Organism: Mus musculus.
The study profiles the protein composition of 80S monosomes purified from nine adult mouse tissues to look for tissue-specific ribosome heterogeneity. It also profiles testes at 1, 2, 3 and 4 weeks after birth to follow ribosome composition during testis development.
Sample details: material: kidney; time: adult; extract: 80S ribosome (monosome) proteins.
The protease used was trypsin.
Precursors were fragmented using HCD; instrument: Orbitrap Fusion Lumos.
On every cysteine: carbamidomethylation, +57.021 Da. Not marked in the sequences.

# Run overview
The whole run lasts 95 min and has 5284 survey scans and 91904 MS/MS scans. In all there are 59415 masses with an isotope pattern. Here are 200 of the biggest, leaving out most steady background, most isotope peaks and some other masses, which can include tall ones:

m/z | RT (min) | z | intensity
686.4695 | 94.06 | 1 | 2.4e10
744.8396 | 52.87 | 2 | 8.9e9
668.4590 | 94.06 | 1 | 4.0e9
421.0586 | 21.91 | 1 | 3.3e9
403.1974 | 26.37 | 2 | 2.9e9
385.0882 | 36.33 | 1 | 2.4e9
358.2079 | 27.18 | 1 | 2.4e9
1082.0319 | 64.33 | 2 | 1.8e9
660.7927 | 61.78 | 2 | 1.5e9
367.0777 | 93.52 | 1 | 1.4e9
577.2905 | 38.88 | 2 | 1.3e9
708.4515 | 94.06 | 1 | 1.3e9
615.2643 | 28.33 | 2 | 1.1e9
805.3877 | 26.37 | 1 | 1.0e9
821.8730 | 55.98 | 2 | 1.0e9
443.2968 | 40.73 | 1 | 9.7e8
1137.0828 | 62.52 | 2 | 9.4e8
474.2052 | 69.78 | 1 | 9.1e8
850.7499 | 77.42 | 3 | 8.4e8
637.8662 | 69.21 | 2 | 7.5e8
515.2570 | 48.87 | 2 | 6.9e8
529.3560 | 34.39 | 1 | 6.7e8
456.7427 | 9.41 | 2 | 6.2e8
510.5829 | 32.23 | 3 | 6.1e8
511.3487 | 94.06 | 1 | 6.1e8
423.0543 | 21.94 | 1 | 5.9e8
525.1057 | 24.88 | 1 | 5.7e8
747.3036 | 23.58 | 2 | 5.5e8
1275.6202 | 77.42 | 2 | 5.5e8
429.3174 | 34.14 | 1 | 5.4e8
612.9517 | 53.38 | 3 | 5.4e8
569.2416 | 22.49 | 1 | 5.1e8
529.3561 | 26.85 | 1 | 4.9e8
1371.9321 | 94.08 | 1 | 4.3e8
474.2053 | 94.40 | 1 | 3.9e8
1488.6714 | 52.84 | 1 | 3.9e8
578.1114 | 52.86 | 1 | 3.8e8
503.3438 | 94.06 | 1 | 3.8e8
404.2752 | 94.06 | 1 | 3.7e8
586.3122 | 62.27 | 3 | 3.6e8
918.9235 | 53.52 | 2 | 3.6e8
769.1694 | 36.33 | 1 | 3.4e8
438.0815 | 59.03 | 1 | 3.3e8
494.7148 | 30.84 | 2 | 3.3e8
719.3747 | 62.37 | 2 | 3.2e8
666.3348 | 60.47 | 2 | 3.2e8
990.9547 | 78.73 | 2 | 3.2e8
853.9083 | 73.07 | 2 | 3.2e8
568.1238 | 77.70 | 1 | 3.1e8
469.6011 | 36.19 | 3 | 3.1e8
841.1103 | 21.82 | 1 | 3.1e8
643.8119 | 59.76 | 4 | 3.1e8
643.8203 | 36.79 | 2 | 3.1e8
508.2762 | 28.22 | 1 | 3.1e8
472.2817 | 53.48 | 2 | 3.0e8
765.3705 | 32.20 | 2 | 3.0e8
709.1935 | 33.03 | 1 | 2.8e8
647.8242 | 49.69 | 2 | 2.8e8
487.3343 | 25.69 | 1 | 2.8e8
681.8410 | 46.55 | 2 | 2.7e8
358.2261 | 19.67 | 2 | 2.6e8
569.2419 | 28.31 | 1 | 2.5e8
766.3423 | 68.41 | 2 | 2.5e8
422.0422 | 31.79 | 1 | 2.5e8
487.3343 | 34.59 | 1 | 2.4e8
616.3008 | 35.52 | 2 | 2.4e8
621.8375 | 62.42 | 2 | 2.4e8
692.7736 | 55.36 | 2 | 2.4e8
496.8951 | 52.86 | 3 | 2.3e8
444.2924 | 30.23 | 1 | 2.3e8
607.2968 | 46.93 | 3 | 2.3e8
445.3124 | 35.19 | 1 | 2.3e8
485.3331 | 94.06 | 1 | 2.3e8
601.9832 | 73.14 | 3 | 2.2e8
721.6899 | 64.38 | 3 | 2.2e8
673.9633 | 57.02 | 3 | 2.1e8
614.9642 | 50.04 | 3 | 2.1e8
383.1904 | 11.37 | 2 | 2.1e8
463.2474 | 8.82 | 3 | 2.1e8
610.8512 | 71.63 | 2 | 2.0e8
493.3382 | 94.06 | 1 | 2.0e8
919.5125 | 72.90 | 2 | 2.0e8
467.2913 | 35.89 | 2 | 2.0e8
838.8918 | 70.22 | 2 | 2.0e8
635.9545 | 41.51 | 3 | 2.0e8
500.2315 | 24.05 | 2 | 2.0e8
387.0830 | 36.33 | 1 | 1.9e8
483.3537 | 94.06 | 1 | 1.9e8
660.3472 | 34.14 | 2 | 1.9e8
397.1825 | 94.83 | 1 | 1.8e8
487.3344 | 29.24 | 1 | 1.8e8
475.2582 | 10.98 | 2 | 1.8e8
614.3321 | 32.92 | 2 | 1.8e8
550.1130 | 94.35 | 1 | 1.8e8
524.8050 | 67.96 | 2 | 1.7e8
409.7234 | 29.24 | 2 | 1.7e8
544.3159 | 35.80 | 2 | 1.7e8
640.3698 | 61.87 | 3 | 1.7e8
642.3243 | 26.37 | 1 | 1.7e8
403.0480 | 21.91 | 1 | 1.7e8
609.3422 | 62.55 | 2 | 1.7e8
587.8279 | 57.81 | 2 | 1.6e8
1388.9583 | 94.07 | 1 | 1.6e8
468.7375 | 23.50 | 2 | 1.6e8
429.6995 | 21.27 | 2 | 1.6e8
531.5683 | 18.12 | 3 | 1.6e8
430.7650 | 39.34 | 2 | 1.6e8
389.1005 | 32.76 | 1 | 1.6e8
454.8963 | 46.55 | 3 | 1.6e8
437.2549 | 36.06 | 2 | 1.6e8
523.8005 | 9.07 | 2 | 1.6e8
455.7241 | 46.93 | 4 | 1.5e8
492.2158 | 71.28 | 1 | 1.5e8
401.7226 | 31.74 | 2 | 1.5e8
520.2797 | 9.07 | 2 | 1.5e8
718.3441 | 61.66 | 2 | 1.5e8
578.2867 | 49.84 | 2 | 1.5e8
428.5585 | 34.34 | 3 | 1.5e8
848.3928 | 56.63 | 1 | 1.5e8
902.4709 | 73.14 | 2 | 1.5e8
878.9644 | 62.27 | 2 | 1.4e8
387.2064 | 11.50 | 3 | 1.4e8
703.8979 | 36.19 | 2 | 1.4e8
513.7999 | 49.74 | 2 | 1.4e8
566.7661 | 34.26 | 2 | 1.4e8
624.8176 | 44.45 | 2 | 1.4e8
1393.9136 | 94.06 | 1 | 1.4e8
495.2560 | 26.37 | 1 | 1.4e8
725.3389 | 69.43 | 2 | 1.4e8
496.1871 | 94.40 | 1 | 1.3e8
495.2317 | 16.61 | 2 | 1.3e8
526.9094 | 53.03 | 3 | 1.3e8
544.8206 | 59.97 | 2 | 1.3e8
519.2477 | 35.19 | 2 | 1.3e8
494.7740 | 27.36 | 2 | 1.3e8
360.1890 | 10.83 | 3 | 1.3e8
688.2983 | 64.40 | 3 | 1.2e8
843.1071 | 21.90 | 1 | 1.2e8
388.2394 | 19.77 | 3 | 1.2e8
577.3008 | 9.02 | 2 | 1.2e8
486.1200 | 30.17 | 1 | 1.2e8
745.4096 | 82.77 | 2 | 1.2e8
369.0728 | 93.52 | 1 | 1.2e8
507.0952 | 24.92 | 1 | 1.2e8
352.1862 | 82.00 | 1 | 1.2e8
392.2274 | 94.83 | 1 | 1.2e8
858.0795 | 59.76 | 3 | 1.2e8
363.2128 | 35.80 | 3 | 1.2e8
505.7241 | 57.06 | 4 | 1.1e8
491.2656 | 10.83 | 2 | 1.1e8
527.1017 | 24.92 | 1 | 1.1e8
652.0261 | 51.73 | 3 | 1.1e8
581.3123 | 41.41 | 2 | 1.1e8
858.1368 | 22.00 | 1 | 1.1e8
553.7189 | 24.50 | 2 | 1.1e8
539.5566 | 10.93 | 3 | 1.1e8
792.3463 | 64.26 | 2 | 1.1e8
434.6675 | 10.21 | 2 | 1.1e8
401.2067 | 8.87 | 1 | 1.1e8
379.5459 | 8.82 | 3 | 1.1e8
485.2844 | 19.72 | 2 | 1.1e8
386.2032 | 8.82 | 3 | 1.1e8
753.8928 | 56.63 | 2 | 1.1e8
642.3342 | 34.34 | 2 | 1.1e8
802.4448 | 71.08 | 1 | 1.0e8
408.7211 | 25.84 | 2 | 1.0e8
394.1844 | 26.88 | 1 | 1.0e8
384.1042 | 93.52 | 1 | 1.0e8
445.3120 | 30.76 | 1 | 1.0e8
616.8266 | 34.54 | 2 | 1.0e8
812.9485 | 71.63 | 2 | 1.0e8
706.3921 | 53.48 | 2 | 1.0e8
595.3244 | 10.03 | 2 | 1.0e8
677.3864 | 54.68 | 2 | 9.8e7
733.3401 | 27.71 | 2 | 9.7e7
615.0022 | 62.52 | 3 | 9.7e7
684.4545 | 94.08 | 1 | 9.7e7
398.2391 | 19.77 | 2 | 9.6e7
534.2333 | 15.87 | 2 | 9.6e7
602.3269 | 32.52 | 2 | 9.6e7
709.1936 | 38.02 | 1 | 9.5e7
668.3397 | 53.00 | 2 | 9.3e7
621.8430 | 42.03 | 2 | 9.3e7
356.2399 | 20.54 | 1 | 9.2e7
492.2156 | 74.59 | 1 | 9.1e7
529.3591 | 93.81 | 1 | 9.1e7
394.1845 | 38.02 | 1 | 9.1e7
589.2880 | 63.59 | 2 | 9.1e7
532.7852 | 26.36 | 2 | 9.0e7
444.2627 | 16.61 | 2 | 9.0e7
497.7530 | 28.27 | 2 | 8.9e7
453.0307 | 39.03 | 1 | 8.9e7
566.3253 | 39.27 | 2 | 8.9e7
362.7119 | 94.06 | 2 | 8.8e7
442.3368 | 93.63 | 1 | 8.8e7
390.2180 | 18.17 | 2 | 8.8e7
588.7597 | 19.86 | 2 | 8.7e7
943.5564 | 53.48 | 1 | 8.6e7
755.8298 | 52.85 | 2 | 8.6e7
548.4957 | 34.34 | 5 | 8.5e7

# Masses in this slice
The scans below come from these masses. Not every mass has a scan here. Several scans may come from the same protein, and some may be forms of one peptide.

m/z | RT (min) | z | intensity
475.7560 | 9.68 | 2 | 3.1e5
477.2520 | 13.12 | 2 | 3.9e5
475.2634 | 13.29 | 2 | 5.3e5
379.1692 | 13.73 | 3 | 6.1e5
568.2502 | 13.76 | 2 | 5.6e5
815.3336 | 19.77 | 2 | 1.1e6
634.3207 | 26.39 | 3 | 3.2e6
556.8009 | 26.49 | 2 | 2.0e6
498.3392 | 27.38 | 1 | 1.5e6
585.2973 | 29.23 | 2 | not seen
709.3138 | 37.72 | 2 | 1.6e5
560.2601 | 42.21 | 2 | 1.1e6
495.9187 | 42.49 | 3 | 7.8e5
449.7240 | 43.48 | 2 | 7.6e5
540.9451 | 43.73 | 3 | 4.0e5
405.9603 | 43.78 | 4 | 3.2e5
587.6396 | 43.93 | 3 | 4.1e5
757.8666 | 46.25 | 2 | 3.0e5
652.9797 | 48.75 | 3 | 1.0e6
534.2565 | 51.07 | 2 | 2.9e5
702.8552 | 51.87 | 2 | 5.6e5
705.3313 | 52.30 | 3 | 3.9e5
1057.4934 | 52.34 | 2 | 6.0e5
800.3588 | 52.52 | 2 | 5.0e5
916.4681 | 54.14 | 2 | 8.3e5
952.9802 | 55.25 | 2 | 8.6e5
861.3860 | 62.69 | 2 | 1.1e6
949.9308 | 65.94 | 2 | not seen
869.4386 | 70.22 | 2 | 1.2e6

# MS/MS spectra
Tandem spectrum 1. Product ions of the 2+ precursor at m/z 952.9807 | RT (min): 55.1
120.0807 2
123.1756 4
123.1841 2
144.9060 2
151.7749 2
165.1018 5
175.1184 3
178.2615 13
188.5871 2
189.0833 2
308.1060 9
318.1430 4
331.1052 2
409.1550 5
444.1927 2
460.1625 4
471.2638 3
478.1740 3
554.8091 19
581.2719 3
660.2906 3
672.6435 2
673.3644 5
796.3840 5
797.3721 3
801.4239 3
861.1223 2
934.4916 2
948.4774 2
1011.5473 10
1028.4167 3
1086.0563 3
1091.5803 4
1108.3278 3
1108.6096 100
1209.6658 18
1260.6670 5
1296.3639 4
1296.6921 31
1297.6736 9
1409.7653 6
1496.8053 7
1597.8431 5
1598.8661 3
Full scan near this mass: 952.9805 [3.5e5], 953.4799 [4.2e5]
Candidates, best first:
* FCTSLSTPPLQTTGPAAR, 99%
Protein: Cubilin (Cubn, Q9JLB4)
Ions assigned:
120.0807 Imm-F
175.1184 y1+
308.1060 b2+
409.1550 b3+
471.2638 y5+
478.1740 b4-H2O+
554.8091 y11++
673.3644 y7+
801.4239 y8+
1011.5473 y10+
1091.5803 y11-NH3+
1108.6096 y11+
1209.6658 y12+
1296.6921 y13+
1409.7653 y14+
1496.8053 y15+
1597.8431 y16+

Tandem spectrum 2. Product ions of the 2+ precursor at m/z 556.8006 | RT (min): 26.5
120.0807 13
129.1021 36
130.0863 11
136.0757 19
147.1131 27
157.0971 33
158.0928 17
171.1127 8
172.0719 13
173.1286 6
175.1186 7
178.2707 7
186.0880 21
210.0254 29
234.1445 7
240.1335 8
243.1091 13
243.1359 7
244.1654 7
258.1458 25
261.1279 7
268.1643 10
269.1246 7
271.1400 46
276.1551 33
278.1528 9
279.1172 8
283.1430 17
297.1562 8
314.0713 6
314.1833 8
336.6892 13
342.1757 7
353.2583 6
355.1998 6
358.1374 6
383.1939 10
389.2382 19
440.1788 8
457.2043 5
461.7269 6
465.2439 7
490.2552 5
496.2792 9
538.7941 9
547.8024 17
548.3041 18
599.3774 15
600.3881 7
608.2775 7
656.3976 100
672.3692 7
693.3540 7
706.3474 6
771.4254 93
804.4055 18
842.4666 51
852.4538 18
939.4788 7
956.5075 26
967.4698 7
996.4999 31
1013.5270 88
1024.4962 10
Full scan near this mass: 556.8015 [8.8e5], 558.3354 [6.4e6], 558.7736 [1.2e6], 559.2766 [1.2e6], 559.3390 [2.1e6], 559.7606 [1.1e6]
Candidates, best first:
* VGNADGPLIEK, 99%
Protein: Cubilin (Cubn, Q9JLB4)
Ions assigned:
129.1021 a2+
130.0863 y1-NH3+
147.1131 y1+
157.0971 b2+
158.0928 internal NA-CO
172.0719 internal GN
186.0880 internal NA
243.1091 internal GNA
243.1359 internal IE
258.1458 y2-H2O+
268.1643 internal GPL
271.1400 b3+
276.1551 y2+
314.1833 a4+
342.1757 b4+
358.1374 internal GNAD
383.1939 internal DGPL
389.2382 y3+
440.1788 b5-NH3+
457.2043 b5+
599.3774 y5+
656.3976 y6+
706.3474 b8-H2O+
771.4254 y7+
842.4666 y8+
939.4788 y9-NH3+
956.5075 y9+
996.4999 y10-NH3+
1013.5270 y10+

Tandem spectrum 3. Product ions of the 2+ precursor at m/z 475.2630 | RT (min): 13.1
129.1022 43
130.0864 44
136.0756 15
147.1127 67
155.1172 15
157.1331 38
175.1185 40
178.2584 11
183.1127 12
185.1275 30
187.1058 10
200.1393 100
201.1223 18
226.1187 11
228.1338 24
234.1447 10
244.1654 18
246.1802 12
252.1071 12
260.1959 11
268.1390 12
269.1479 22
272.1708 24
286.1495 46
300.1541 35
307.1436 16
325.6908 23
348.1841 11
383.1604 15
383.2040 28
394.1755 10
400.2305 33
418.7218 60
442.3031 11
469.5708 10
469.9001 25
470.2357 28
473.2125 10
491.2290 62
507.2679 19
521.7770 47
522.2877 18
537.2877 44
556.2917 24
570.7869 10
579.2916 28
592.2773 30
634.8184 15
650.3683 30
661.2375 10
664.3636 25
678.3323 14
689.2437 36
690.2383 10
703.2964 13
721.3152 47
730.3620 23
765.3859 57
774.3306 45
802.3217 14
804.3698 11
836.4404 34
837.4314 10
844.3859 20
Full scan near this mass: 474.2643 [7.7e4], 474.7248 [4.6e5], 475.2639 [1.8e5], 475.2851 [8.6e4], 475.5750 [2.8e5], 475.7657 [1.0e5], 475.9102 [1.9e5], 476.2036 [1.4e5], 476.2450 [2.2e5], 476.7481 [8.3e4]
Candidates, best first:
* IADLHQPR, 99%
Protein: Cubilin (Cubn, Q9JLB4)
Ions assigned:
157.1331 a2+
175.1185 y1+
185.1275 b2+
269.1479 y4++
272.1708 y2+
300.1541 b3+
325.6908 y5++
383.2040 y6++
400.2305 y3+
418.7218 y7++
537.2877 y4+
650.3683 y5+
765.3859 y6+
836.4404 y7+
Probably mixed in: NLETPSCK, charge 2, m/z 474.73; its peaks: y1+ 147.1127, b2+ 228.1338, y2+ 307.1436, y3+ 394.1755, y4+ 491.2290, y5+ 592.2773, y6+ 721.3152

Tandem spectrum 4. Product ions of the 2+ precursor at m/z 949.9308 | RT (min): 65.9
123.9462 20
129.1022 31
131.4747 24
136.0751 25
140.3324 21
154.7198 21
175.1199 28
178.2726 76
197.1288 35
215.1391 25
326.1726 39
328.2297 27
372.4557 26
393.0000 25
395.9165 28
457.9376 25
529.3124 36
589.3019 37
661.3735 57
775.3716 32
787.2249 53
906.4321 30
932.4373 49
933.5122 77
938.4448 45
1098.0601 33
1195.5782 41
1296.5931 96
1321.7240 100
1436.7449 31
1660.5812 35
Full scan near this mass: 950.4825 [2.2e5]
Candidates, best first:
* LTEMQTEQYWIEGDR, 90%
Protein: AFG1-like ATPase (Afg1l, Q3V384)
Ions assigned:
136.0751 Imm-Y
175.1199 y1+
197.1288 b2-H2O+
215.1391 b2+
326.1726 b3-H2O+
589.3019 y5+
775.3716 y6+
938.4448 y7+
1296.5931 y10+

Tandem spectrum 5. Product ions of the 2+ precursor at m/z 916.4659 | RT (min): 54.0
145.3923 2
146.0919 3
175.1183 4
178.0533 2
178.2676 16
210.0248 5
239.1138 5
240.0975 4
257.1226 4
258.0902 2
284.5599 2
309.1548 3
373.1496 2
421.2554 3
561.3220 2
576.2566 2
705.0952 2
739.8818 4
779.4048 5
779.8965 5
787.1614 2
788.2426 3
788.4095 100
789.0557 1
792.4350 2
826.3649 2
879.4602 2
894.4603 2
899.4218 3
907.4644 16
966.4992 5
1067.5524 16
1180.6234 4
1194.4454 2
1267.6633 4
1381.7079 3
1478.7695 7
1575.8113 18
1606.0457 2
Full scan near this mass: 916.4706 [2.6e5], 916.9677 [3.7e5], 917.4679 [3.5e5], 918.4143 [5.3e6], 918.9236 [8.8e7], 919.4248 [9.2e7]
Candidates, best first:
* QQPPNSITSSGNSLFVR, 99%
Protein: Cubilin (Cubn, Q9JLB4)
Ions assigned:
175.1183 y1+
239.1138 b2-H2O+
240.0975 b2-NH3+
257.1226 b2+
309.1548 internal PPN
421.2554 y3+
739.8818 y14++
779.4048 y15-H2O++
779.8965 y15-NH3++
788.4095 y15++
792.4350 y7+
879.4602 y8+
907.4644 p-H2O++
966.4992 y9+
1067.5524 y10+
1180.6234 y11+
1267.6633 y12+
1381.7079 y13+
1478.7695 y14+
1575.8113 y15+

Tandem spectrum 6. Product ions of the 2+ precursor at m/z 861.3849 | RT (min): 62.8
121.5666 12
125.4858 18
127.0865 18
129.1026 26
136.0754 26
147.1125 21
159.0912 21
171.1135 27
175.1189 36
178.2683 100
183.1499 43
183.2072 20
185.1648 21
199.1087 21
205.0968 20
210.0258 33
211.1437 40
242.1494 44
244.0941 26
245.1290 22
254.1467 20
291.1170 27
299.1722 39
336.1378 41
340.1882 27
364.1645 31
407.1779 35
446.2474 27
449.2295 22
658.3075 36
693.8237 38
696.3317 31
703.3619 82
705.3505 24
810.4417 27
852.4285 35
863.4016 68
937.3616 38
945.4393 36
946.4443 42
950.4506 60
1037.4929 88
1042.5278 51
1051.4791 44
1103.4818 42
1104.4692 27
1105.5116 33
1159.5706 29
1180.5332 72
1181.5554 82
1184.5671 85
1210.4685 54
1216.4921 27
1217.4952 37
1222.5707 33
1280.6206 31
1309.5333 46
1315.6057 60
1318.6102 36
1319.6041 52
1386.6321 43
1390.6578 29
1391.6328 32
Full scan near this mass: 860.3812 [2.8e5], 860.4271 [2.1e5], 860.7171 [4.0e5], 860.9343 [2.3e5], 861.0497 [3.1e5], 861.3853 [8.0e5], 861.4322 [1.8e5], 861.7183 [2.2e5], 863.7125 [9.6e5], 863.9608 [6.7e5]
Candidates, best first:
* GFMAMFSSEKLECGK, 99%
Protein: Cubilin (Cubn, Q9JLB4)
Ions assigned:
129.1026 y1-H2O+
147.1125 y1+
205.0968 b2+
336.1378 b3+
364.1645 y3+
407.1779 b4+
658.3075 y11++
693.8237 y12++
950.4506 y8+
1037.4929 y9+
1184.5671 y10+
1315.6057 y11+
1386.6321 y12+

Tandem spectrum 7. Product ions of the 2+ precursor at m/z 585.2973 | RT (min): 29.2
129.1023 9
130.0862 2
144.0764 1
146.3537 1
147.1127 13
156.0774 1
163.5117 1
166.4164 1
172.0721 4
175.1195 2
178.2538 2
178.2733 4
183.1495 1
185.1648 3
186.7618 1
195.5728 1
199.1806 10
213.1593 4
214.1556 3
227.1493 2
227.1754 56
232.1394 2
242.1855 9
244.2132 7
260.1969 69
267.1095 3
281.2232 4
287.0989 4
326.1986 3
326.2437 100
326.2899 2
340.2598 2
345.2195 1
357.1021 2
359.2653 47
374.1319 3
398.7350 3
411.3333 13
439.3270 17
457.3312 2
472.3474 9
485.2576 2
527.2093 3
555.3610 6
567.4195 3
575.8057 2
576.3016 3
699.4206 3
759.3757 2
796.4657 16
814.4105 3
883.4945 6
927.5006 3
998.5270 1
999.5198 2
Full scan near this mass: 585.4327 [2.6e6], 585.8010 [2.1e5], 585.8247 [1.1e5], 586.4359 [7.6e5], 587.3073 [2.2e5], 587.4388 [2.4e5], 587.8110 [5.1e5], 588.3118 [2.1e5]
Candidates, best first:
* NGDSPGSPIIGR, 90%
Protein: Cubilin (Cubn, Q9JLB4)
Ions assigned:
144.0764 a2+
172.0721 b2+
175.1195 y1+
232.1394 y2+
287.0989 b3+
345.2195 y3+
357.1021 b4-NH3+
374.1319 b4+
398.7350 y8++
555.3610 y5+
576.3016 p-H2O++
699.4206 y7+
796.4657 y8+
883.4945 y9+
998.5270 y10+

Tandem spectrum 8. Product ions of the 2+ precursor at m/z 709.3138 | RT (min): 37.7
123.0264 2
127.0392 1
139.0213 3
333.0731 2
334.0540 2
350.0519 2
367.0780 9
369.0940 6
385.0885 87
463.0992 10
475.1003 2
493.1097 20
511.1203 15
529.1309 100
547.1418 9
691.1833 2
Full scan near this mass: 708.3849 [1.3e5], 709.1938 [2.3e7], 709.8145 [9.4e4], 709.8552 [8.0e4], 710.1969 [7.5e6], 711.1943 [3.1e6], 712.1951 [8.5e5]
Candidates, best first:
* FHTEGGSGYMGFK, 60%
Protein: Cubilin (Cubn, Q9JLB4), if the peptide is right
Ions assigned: none

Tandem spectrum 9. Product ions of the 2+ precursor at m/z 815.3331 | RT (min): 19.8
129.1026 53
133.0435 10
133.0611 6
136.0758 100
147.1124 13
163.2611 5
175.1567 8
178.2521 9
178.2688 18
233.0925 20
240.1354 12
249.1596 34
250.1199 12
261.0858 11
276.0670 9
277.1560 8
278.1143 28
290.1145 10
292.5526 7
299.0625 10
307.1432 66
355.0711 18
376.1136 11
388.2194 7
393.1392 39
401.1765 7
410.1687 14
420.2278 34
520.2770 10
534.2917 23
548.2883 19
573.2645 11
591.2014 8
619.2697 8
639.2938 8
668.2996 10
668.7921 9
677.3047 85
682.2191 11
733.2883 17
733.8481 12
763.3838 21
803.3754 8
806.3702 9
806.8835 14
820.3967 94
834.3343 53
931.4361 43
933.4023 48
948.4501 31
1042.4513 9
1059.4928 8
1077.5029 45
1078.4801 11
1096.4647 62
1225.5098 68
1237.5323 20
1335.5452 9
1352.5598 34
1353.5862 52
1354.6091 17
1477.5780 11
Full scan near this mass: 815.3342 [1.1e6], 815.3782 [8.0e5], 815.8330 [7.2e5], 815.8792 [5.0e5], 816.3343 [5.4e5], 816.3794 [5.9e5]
Candidates, best first:
* YNDCEQGSQQLCK, 99%
Protein: Cubilin (Cubn, Q9JLB4)
Ions assigned:
129.1026 y1-H2O+
133.0435 Imm-C(cam)
136.0758 Imm-Y
147.1124 y1+
250.1199 a2+
261.0858 b2-NH3+
276.0670 internal DC
278.1143 b2+
290.1145 y2-NH3+
307.1432 y2+
376.1136 b3-NH3+
393.1392 b3+
401.1765 internal QGSQ
420.2278 y3+
548.2883 y4+
619.2697 y10++
682.2191 b5+
763.3838 y6+
803.3754 y7-NH3+
820.3967 y7+
931.4361 y8-NH3+
948.4501 y8+
1059.4928 y9-H2O+
1077.5029 y9+
1237.5323 y10+
1335.5452 y11-NH3+
1352.5598 y11+

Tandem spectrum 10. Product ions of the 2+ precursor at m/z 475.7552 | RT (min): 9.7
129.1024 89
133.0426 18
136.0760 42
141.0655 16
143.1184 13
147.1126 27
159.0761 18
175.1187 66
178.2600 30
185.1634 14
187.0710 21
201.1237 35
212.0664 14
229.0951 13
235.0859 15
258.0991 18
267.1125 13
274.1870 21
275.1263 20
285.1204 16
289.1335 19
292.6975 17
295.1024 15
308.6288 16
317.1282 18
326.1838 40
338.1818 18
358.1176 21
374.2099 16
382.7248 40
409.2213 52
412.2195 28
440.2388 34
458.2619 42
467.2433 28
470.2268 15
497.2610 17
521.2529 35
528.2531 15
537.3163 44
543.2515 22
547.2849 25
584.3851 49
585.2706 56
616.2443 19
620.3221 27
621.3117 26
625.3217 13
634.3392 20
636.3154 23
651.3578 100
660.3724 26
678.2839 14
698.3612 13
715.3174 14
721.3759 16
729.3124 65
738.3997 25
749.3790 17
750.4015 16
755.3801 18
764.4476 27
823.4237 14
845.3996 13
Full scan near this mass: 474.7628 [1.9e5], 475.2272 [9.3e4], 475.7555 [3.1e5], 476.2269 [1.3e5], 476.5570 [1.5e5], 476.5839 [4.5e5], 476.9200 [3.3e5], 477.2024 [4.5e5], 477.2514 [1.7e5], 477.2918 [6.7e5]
Candidates, best first:
* ADINKAYR, 99%
Protein: Lysosome-associated membrane glycoprotein 1 (Lamp1, P11438)
Ions assigned:
136.0760 Imm-Y
159.0761 a2+
175.1187 y1+
187.0710 b2+
326.1838 y5++
338.1818 y2+
374.2099 y6-NH3++
382.7248 y6++
409.2213 y3+
440.2388 y7++
467.2433 p-NH3++
537.3163 y4+
634.3392 y5-NH3+
651.3578 y5+
764.4476 y6+
Probably mixed in: DREAAEGLGSHER, charge 3, m/z 476.23; its peaks: y4+ 528.2531, b5+ 543.2515, y5+ 585.2706, y6+ 698.3612, b7+ 729.3124, y7+ 755.3801

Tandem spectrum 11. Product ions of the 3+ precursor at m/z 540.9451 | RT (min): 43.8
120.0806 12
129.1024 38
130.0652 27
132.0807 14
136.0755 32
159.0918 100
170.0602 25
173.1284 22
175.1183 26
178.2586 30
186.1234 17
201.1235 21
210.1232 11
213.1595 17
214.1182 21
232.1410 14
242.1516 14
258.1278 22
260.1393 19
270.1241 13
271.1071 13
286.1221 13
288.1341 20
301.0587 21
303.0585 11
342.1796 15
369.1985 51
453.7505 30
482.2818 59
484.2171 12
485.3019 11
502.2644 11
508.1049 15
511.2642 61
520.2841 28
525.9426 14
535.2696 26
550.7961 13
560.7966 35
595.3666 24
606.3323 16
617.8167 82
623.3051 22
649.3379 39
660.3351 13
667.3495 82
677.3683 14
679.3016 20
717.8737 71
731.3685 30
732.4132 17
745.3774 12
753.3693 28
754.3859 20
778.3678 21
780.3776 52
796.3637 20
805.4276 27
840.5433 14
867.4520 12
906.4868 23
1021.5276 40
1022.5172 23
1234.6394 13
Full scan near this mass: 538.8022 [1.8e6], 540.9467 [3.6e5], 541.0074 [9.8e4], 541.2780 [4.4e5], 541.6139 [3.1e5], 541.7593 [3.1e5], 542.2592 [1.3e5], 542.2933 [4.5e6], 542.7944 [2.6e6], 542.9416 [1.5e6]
Candidates, best first:
* WTVNVDSSHIIHGR, 99%
Protein: Cubilin (Cubn, Q9JLB4)
Ions assigned:
159.0918 Imm-W
173.1284 internal TV-CO
175.1183 y1+
186.1234 internal VN-CO
201.1235 internal TV
214.1182 internal VN
232.1410 y2+
260.1393 a2+
270.1241 b2-H2O+
288.1341 b2+
369.1985 y3+
453.7505 y8++
482.2818 y4+
484.2171 b4-NH3+
511.2642 y9++
535.2696 p-NH3+++
560.7966 y10++
595.3666 y5+
617.8167 y11++
667.3495 y12++
717.8737 y13++
906.4868 y8+
1021.5276 y9+
1234.6394 y11+

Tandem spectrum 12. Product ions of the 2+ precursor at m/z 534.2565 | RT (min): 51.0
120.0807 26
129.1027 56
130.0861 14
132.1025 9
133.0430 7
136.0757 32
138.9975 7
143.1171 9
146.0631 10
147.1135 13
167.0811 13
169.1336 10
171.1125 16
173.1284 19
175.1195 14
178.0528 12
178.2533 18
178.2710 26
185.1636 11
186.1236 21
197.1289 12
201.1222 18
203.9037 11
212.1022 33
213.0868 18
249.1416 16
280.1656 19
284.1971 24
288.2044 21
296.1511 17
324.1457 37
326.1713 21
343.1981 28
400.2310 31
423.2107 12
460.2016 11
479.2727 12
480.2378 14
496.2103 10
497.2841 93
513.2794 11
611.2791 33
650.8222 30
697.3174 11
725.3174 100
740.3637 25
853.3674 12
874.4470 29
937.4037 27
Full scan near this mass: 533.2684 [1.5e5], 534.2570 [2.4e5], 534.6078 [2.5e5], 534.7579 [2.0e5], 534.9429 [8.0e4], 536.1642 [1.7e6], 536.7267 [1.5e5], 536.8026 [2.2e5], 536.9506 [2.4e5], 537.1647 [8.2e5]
Candidates, best first:
* HWVGMNPNL, 99%
Protein: NAD-capped RNA hydrolase NUDT12 (Nudt12, Q9DCN1)
Ions assigned:
132.1025 y1+
296.1511 a2+
324.1457 b2+
326.1713 y3-NH3+
343.1981 y3+
423.2107 b3+
460.2016 b8-NH3++
480.2378 b4+
611.2791 b5+
725.3174 b6+

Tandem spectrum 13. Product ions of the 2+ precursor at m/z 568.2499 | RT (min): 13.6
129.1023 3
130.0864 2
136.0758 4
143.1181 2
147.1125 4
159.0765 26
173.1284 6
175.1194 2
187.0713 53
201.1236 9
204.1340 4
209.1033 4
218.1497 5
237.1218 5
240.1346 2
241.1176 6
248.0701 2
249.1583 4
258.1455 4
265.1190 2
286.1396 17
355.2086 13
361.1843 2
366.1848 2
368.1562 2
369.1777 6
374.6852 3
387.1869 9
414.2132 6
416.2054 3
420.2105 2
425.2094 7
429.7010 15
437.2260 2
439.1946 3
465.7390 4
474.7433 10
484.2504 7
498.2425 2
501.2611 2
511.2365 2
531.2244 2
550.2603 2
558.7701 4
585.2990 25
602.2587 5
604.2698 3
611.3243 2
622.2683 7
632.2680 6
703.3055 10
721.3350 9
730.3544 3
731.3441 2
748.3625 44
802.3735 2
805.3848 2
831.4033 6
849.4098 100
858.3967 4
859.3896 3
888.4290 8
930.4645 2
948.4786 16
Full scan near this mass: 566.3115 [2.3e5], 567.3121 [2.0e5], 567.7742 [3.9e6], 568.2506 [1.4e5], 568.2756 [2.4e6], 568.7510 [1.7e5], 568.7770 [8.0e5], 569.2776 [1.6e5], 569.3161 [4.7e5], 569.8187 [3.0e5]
Candidates, best first:
* SCGGYLHADR, 90%
Protein: Cubilin (Cubn, Q9JLB4)
Ions assigned:
136.0758 Imm-Y
175.1194 y1+
248.0701 b2+
361.1843 y3+
416.2054 y7++
498.2425 y4+
611.3243 y5+
831.4033 y7+
888.4290 y8+
Probably mixed in: DAVTYTEHAK, charge 2, m/z 567.78; its peaks: y1+ 147.1125, b2+ 187.0713, y2+ 218.1497, b3+ 286.1396, y3+ 355.2086, b4+ 387.1869, y4+ 484.2504, y5+ 585.2990, y6+ 748.3625, y7+ 849.4098, y8+ 948.4786

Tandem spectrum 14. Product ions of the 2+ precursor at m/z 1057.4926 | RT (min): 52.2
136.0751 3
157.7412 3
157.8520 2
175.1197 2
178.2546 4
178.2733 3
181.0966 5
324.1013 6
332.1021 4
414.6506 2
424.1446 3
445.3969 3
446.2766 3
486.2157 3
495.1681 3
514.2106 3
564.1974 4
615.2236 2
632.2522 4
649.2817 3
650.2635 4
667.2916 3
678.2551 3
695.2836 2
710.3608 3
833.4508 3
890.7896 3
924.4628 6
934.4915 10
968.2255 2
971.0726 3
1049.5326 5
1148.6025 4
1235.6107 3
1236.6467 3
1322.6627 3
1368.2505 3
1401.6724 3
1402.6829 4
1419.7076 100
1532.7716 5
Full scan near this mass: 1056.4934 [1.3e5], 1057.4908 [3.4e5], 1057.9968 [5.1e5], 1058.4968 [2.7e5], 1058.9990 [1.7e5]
Candidates, best first:
* YCGNSIPSSVDTSSNVASIR, 99%
Protein: Cubilin (Cubn, Q9JLB4)
Ions assigned:
136.0751 Imm-Y
175.1197 y1+
324.1013 b2+
332.1021 internal CGN
446.2766 y4+
495.1681 b4+
564.1974 b5-H2O+
667.2916 a6+
678.2551 b6-NH3+
695.2836 b6+
710.3608 y14++
833.4508 y8+
934.4915 y9+
1049.5326 y10+
1148.6025 y11+
1235.6107 y12+
1322.6627 y13+
1401.6724 y14-H2O+
1402.6829 y14-NH3+
1419.7076 y14+
1532.7716 y15+

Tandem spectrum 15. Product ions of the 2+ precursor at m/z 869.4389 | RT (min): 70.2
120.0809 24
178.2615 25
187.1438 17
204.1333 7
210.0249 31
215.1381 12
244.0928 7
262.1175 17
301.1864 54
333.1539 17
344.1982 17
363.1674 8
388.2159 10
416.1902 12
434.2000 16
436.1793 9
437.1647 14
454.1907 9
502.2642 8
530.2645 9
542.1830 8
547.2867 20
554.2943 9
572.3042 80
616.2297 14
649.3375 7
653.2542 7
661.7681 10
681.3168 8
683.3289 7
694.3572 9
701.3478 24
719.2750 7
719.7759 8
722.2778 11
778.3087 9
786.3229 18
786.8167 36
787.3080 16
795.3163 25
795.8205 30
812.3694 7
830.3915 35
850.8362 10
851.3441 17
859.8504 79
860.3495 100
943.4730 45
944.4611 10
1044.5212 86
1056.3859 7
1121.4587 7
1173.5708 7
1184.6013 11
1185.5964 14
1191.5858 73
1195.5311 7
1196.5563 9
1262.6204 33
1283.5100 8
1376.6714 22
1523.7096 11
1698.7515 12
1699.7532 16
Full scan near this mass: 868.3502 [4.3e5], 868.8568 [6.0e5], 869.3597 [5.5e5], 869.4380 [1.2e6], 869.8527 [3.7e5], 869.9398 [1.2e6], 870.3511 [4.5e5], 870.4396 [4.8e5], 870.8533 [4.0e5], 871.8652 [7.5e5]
Candidates, best first:
* LTFNAFTLEEPSSPGK, 99%
Protein: Cubilin (Cubn, Q9JLB4)
Ions assigned:
120.0809 Imm-F
187.1438 a2+
204.1333 y2+
215.1381 b2+
262.1175 internal FN
301.1864 y3+
333.1539 internal FNA
344.1982 b3-H2O+
363.1674 internal TFN
388.2159 y4+
434.2000 internal TFNA
530.2645 b5-NH3+
547.2867 b5+
554.2943 y6-H2O+
572.3042 y6+
683.3289 y7-H2O+
694.3572 b6+
701.3478 y7+
812.3694 y8-H2O+
830.3915 y8+
943.4730 y9+
1044.5212 y10+
1173.5708 y11-H2O+
1191.5858 y11+
1262.6204 y12+
1376.6714 y13+
1523.7096 y14+

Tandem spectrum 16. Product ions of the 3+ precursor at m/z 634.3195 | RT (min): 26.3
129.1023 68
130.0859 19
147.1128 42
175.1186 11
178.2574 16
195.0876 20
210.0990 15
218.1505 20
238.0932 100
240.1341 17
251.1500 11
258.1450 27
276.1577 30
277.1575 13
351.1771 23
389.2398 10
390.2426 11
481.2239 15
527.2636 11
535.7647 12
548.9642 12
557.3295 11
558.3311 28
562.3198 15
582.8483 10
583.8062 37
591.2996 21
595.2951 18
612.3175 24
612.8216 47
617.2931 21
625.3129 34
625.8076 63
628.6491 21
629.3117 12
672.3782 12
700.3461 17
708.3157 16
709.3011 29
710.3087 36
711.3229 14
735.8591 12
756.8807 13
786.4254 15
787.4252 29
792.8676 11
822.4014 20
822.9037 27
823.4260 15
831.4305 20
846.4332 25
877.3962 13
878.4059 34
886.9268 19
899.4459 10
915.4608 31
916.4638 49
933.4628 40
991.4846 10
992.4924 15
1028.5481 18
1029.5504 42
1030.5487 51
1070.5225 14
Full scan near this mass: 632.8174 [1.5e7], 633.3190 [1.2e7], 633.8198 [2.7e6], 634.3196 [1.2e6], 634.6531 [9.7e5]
Candidates, best first:
* KEMISELHSSAAEGNVAK, 99%
Protein: NAD-capped RNA hydrolase NUDT12 (Nudt12, Q9DCN1)
Ions assigned:
129.1023 y1-H2O+
130.0859 y1-NH3+
147.1128 y1+
218.1505 y2+
240.1341 b2-H2O+
258.1450 b2+
535.7647 y11++
628.6491 p-NH3+++
700.3461 y14++
735.8591 b14++
756.8807 y15++
792.8676 b15++
822.4014 y16++
822.9037 y16++ 13C
831.4305 b7+
846.4332 y9+
878.4059 y17-NH3++
886.9268 y17++
915.4608 y10-H2O+
933.4628 y10+
1070.5225 y11+

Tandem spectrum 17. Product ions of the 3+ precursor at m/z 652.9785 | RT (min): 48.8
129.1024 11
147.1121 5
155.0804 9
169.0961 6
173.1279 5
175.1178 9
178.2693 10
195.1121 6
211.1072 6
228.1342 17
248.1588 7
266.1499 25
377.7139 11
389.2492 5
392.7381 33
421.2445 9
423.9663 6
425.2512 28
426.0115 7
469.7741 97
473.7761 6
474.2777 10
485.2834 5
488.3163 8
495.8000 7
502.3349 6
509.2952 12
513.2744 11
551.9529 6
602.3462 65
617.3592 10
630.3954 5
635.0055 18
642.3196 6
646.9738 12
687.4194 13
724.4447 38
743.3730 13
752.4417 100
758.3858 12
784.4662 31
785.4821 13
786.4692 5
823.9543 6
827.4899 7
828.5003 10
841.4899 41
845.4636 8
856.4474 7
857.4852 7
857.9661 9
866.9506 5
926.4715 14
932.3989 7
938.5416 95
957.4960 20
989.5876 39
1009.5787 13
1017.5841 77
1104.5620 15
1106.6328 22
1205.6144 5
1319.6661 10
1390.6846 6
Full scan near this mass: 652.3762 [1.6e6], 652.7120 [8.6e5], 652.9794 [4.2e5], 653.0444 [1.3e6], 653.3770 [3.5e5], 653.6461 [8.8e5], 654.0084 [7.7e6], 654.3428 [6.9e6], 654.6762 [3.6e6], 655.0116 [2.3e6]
Candidates, best first:
* GCSHTFIEVGDHESLLR, 90%
Protein: Cubilin (Cubn, Q9JLB4)
Ions assigned:
175.1178 y1+
377.7139 y6++
488.3163 y4+
513.2744 y9++
617.3592 y5+
646.9738 p-H2O+++
758.3858 y13++
926.4715 y8+
932.3989 b8+
Probably mixed in: LQSRPAVPPAPGPGQLTLR, charge 3, m/z 652.38; its peaks: y3+ 389.2492, b4+ 485.2834, y4+ 502.3349, y5+ 630.3954, b7+ 752.4417, y7+ 784.4662, y8+ 841.4899, y9+ 938.5416, y10+ 1009.5787, b10+ 1017.5841, y11+ 1106.6328

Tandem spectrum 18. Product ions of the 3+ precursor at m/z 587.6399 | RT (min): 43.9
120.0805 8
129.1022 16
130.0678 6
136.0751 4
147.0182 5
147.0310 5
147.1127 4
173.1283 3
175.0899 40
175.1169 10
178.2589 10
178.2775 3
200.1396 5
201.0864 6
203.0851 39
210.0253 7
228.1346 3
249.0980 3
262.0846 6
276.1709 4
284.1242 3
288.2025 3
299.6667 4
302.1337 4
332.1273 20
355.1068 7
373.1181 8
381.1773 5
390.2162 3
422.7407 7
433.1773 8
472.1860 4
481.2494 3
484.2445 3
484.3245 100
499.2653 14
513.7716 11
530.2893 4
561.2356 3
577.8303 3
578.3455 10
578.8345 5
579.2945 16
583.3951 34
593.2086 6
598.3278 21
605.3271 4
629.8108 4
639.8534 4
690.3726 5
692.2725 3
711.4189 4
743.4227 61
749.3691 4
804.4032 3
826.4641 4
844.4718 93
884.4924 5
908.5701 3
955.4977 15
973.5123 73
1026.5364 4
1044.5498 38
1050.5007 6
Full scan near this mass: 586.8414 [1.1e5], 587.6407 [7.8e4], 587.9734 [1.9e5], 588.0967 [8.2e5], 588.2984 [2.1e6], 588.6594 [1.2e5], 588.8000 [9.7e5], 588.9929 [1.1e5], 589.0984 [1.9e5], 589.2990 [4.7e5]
Candidates, best first:
* FKNIFGNDNIVGTHGK, 90%
Protein: Cubilin (Cubn, Q9JLB4)
Ions assigned:
120.0805 Imm-F
129.1022 y1-H2O+
147.1127 y1+
276.1709 b2+
299.6667 y6++
390.2162 b3+
481.2494 y5-H2O+
499.2653 y5+
598.3278 y6+
629.8108 y12++
690.3726 b6-NH3+
711.4189 y7+
804.4032 b7-NH3+
1050.5007 b9+
Probably mixed in: MAETCVPVLR, charge 2, m/z 588.30; its peaks: b2+ 203.0851, y2+ 288.2025, b3+ 332.1273, b4+ 433.1773, y4+ 484.3245, y5+ 583.3951, b5+ 593.2086, b6+ 692.2725, y6+ 743.4227, y7+ 844.4718, y8+ 973.5123, y9+ 1044.5498

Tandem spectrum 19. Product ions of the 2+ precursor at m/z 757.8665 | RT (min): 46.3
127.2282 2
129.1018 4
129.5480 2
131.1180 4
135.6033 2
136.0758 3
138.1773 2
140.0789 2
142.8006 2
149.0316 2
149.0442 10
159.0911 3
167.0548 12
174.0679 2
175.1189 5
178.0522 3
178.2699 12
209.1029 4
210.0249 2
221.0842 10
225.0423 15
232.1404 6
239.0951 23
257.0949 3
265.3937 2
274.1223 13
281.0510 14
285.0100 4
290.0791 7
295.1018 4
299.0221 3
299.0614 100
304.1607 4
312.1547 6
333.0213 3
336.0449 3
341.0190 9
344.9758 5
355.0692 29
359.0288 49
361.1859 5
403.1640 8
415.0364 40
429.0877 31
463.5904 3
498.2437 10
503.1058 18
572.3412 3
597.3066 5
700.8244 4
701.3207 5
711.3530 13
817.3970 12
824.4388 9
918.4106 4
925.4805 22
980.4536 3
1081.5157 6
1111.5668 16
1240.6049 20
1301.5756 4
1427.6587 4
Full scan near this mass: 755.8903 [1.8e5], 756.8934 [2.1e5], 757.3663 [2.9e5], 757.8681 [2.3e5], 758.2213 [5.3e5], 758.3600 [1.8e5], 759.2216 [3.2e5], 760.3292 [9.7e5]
Candidates, best first:
* ICEWTINVHEGR selected as M+1, 99%
Protein: Cubilin (Cubn, Q9JLB4)
Ions assigned:
159.0911 Imm-W
175.1189 y1+
232.1404 y2+
274.1223 b2+
361.1859 y3+
403.1640 b3+
498.2437 y4+
597.3066 y5+
700.8244 y11++
701.3207 y11++ 13C
711.3530 y6+
824.4388 y7+
925.4805 y8+
1111.5668 y9+
1240.6049 y10+

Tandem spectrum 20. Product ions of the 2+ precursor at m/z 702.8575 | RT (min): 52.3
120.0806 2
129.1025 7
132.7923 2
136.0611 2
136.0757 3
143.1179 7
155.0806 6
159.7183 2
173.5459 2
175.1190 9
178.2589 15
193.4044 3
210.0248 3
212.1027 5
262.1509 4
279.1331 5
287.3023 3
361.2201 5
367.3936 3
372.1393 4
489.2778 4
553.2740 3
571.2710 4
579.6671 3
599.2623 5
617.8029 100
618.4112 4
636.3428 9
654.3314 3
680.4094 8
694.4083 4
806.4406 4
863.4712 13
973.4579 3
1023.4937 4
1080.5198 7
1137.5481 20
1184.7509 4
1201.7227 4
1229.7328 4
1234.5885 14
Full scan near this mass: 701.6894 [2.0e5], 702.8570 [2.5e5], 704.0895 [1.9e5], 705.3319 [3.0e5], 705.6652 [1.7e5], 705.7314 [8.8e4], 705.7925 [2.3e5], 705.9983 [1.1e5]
Candidates, best first:
* AVPGGCGGIFQVSR, 99%
Protein: Cubilin (Cubn, Q9JLB4)
Ions assigned:
120.0806 Imm-F
143.1179 a2+
155.0806 internal PG
175.1190 y1+
212.1027 internal PGG
262.1509 y2+
361.2201 y3+
489.2778 y4+
599.2623 b7+
617.8029 y12++
636.3428 y5+
806.4406 y7+
863.4712 y8+
1023.4937 y9+
1080.5198 y10+
1137.5481 y11+
1234.5885 y12+

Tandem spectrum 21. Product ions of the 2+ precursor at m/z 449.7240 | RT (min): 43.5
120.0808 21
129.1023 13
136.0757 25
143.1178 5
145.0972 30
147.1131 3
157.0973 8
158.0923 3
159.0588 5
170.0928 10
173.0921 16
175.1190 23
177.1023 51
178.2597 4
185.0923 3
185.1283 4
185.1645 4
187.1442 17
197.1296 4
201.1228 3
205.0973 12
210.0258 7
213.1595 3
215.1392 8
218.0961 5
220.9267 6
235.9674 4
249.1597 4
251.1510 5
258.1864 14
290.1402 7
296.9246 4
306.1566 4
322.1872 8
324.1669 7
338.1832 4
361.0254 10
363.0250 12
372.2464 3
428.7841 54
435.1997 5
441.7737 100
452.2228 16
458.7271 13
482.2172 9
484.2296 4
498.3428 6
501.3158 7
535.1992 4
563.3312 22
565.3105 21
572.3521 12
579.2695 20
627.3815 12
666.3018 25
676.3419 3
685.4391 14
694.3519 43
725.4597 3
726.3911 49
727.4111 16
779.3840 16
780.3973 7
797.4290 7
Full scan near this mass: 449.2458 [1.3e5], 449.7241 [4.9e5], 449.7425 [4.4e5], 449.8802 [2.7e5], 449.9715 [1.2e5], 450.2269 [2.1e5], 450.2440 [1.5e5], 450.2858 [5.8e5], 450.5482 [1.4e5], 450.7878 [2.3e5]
Candidates, best first:
* GFEINYR, 99%
Protein: Cubilin (Cubn, Q9JLB4)
Ions assigned:
120.0808 Imm-F
136.0757 Imm-Y
158.0923 y1-NH3+
175.1190 y1+
177.1023 a2+
205.0973 b2+
338.1832 y2+
435.1997 y3-NH3+
452.2228 y3+
565.3105 y4+
676.3419 y5-H2O+
694.3519 y5+
Probably mixed in: NMSVHLSPCFR, charge 3, m/z 449.88; its peaks: y2+ 322.1872, y3+ 482.2172, y4+ 579.2695, y5+ 666.3018, y6+ 779.3840

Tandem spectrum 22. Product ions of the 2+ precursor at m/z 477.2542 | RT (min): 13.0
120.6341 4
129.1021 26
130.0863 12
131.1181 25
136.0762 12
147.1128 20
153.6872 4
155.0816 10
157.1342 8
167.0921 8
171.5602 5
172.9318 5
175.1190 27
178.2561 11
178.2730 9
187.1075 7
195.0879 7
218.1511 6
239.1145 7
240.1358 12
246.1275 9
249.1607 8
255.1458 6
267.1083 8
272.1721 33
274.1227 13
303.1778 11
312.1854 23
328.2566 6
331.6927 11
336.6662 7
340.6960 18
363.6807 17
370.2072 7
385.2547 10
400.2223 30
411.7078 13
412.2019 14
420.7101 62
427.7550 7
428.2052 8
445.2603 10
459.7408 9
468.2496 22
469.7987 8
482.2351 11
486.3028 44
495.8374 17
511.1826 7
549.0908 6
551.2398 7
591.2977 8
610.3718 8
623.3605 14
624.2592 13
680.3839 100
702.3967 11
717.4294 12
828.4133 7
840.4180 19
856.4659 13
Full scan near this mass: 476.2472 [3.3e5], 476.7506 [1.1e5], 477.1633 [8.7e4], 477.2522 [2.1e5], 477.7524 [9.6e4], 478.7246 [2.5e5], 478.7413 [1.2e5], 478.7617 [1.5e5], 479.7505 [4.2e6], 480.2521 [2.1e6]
Candidates, best first:
* LCGHTLPR, 99%
Protein: Cubilin (Cubn, Q9JLB4)
Ions assigned:
167.0921 internal GH-CO
175.1190 y1+
195.0879 internal GH
239.1145 internal HT
246.1275 a2+
255.1458 y2-NH3+
272.1721 y2+
274.1227 b2+
303.1778 y5-H2O++
312.1854 y5++
331.6927 y6-H2O++
340.6960 y6++
385.2547 y3+
411.7078 y7-H2O++
412.2019 y7-NH3++
420.7101 y7++
468.2496 p-H2O++
486.3028 y4+
551.2398 b5-H2O+
623.3605 y5+
680.3839 y6+
840.4180 y7+

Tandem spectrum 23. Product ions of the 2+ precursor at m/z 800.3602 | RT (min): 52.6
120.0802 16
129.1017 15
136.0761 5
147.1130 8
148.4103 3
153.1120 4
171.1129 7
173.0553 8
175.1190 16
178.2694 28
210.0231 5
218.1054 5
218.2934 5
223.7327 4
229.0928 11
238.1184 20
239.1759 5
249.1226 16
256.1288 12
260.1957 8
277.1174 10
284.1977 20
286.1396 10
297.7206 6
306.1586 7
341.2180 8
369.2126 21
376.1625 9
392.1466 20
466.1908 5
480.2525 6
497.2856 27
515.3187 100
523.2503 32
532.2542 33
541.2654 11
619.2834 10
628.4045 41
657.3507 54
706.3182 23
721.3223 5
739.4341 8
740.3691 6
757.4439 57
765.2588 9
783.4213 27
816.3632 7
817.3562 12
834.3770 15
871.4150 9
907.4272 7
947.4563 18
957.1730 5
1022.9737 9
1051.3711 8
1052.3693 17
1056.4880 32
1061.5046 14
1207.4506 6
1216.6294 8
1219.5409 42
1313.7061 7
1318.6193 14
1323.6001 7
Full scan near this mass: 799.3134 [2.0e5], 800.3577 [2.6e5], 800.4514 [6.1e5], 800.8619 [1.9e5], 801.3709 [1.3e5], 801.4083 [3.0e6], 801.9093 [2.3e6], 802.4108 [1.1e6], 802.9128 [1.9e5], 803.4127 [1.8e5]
Candidates, best first:
* FEDFNLQSSPGCAK, 99%
Protein: Cubilin (Cubn, Q9JLB4)
Ions assigned:
120.0802 Imm-F
129.1017 y1-H2O+
147.1130 y1+
249.1226 a2+
277.1174 b2+
392.1466 b3+
532.2542 y5+
619.2834 y6+
706.3182 y7+
816.3632 y8-H2O+
817.3562 y8-NH3+
834.3770 y8+
947.4563 y9+
1061.5046 y10+
1323.6001 y12+

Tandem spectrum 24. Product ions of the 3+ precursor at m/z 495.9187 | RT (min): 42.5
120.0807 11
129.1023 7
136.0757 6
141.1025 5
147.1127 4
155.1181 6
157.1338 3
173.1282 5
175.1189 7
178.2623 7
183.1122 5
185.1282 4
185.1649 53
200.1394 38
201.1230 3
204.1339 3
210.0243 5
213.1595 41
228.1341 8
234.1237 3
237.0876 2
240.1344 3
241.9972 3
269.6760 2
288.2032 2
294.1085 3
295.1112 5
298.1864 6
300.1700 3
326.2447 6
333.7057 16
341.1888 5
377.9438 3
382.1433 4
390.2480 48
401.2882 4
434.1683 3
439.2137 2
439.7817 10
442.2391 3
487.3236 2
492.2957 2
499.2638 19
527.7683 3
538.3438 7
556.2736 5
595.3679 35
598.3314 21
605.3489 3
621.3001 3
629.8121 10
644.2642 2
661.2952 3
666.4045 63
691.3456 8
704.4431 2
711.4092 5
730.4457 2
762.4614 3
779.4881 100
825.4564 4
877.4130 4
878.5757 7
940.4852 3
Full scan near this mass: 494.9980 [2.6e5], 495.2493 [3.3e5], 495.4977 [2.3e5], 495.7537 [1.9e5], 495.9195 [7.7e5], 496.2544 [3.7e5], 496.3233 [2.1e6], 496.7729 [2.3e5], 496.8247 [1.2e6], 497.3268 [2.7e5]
Relative to scan 18, the neutral mass is about 275.16 Da lighter. Recurring here: scan 18's y1+, y5+, y6+, y7+ and y12++.
Candidates, best first:
* NIFGNDNIVGTHGK, 99%
Protein: Cubilin (Cubn, Q9JLB4)
Ions assigned:
120.0807 Imm-F
129.1023 y1-H2O+
147.1127 y1+
200.1394 a2+
204.1339 y2+
228.1341 b2+
341.1888 y3+
434.1683 internal FGND
442.2391 y4+
499.2638 y5+
527.7683 y10++
556.2736 y11++
598.3314 y6+
621.3001 y12-NH3++
629.8121 y12++
644.2642 b6-NH3+
661.2952 b6+
711.4092 y7+
825.4564 y8+
940.4852 y9+
Probably mixed in: LVIAGHLLR, charge 2, m/z 496.32; its peaks: y1+ 175.1189, b2+ 213.1595, y2+ 288.2032, b3+ 326.2447, y3+ 401.2882, y4+ 538.3438, y5+ 595.3679, y6+ 666.4045, b7+ 704.4431, y7+ 779.4881

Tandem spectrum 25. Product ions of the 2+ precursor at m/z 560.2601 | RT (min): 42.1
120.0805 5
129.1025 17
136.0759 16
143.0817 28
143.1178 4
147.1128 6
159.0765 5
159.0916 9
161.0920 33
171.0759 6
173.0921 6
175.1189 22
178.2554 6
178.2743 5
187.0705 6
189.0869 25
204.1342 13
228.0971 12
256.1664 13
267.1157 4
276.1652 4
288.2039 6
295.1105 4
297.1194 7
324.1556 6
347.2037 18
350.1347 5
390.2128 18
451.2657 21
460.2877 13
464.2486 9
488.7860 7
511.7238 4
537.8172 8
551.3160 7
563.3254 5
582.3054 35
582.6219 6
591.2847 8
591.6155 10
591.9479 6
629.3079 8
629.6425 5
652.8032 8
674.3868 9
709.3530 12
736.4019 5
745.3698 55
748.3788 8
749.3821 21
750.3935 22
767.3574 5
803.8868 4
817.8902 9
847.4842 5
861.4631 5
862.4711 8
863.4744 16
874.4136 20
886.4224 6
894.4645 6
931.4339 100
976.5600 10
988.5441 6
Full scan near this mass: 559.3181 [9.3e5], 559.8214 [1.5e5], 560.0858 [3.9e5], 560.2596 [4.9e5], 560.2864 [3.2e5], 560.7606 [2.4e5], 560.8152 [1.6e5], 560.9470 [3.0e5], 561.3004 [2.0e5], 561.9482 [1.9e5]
Candidates, best first:
* STGEYMYIR, 99%
Protein: Cubilin (Cubn, Q9JLB4)
Ions assigned:
136.0759 Imm-Y
159.0765 internal TG
161.0920 a2+
171.0759 b2-H2O+
175.1189 y1+
187.0705 internal GE
189.0869 b2+
228.0971 b3-H2O+
267.1157 internal YM-CO
288.2039 y2+
295.1105 internal YM
350.1347 internal GEY
451.2657 y3+
582.3054 y4+
745.3698 y5+
874.4136 y6+
931.4339 y7+

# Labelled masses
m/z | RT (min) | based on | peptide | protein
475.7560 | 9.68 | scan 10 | ADINKAYR | Lamp1
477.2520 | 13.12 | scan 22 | LCGHTLPR | Cubn
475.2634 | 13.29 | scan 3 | IADLHQPR | Cubn
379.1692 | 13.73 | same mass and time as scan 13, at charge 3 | SCGGYLHADR | Cubn
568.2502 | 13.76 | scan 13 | SCGGYLHADR | Cubn
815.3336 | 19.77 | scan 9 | YNDCEQGSQQLCK | Cubn
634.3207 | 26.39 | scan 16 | KEMISELHSSAAEGNVAK | Nudt12
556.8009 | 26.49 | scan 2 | VGNADGPLIEK | Cubn
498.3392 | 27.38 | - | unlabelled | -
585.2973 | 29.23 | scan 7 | NGDSPGSPIIGR | Cubn
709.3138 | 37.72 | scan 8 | FHTEGGSGYMGFK (uncertain) | Cubn, if the peptide is right
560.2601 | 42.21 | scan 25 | STGEYMYIR | Cubn
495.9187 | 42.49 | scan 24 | NIFGNDNIVGTHGK | Cubn
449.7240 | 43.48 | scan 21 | GFEINYR | Cubn
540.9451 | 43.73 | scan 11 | WTVNVDSSHIIHGR | Cubn
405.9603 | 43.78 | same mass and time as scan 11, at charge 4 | WTVNVDSSHIIHGR | Cubn
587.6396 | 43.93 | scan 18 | FKNIFGNDNIVGTHGK | Cubn
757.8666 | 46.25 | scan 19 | ICEWTINVHEGR selected as M+1 | Cubn
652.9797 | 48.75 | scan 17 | GCSHTFIEVGDHESLLR | Cubn
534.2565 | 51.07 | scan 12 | HWVGMNPNL | Nudt12
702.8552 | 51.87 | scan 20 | AVPGGCGGIFQVSR | Cubn
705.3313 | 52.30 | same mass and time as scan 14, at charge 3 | YCGNSIPSSVDTSSNVASIR | Cubn
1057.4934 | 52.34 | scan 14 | YCGNSIPSSVDTSSNVASIR | Cubn
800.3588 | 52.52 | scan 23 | FEDFNLQSSPGCAK | Cubn
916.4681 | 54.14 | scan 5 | QQPPNSITSSGNSLFVR | Cubn
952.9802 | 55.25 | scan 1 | FCTSLSTPPLQTTGPAAR | Cubn
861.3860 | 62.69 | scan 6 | GFMAMFSSEKLECGK | Cubn
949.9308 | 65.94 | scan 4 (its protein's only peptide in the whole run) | LTEMQTEQYWIEGDR | Afg1l (rests on one peptide)
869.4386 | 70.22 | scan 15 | LTFNAFTLEEPSSPGK | Cubn

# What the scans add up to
- Scans 1, 2, 3, 5, 6, 7, 9, 11, 13, 14, 15, 17, 18, 19, 20, 21, 22, 23, 24 and 25: 20 peptides of Cubilin (Cubn, Q9JLB4). These scans cover residues 33-40, 211-223, 664-681, 760-776, 920-934, 1269-1275, 1505-1518, 1584-1600, 1847-1862, 1880-1893, 2064-2072, 2091-2100, 2296-2303, 2379-2392, 2410-2429, 2477-2488, 2637-2647, 2751-2762 and 3199-3214 of its 3623 residues. Scan 8 may belong here too.
- Scans 12 and 16: 2 peptides of NAD-capped RNA hydrolase NUDT12 (Nudt12, Q9DCN1). These scans cover residues 10-27 and 454-462 of its 462 residues.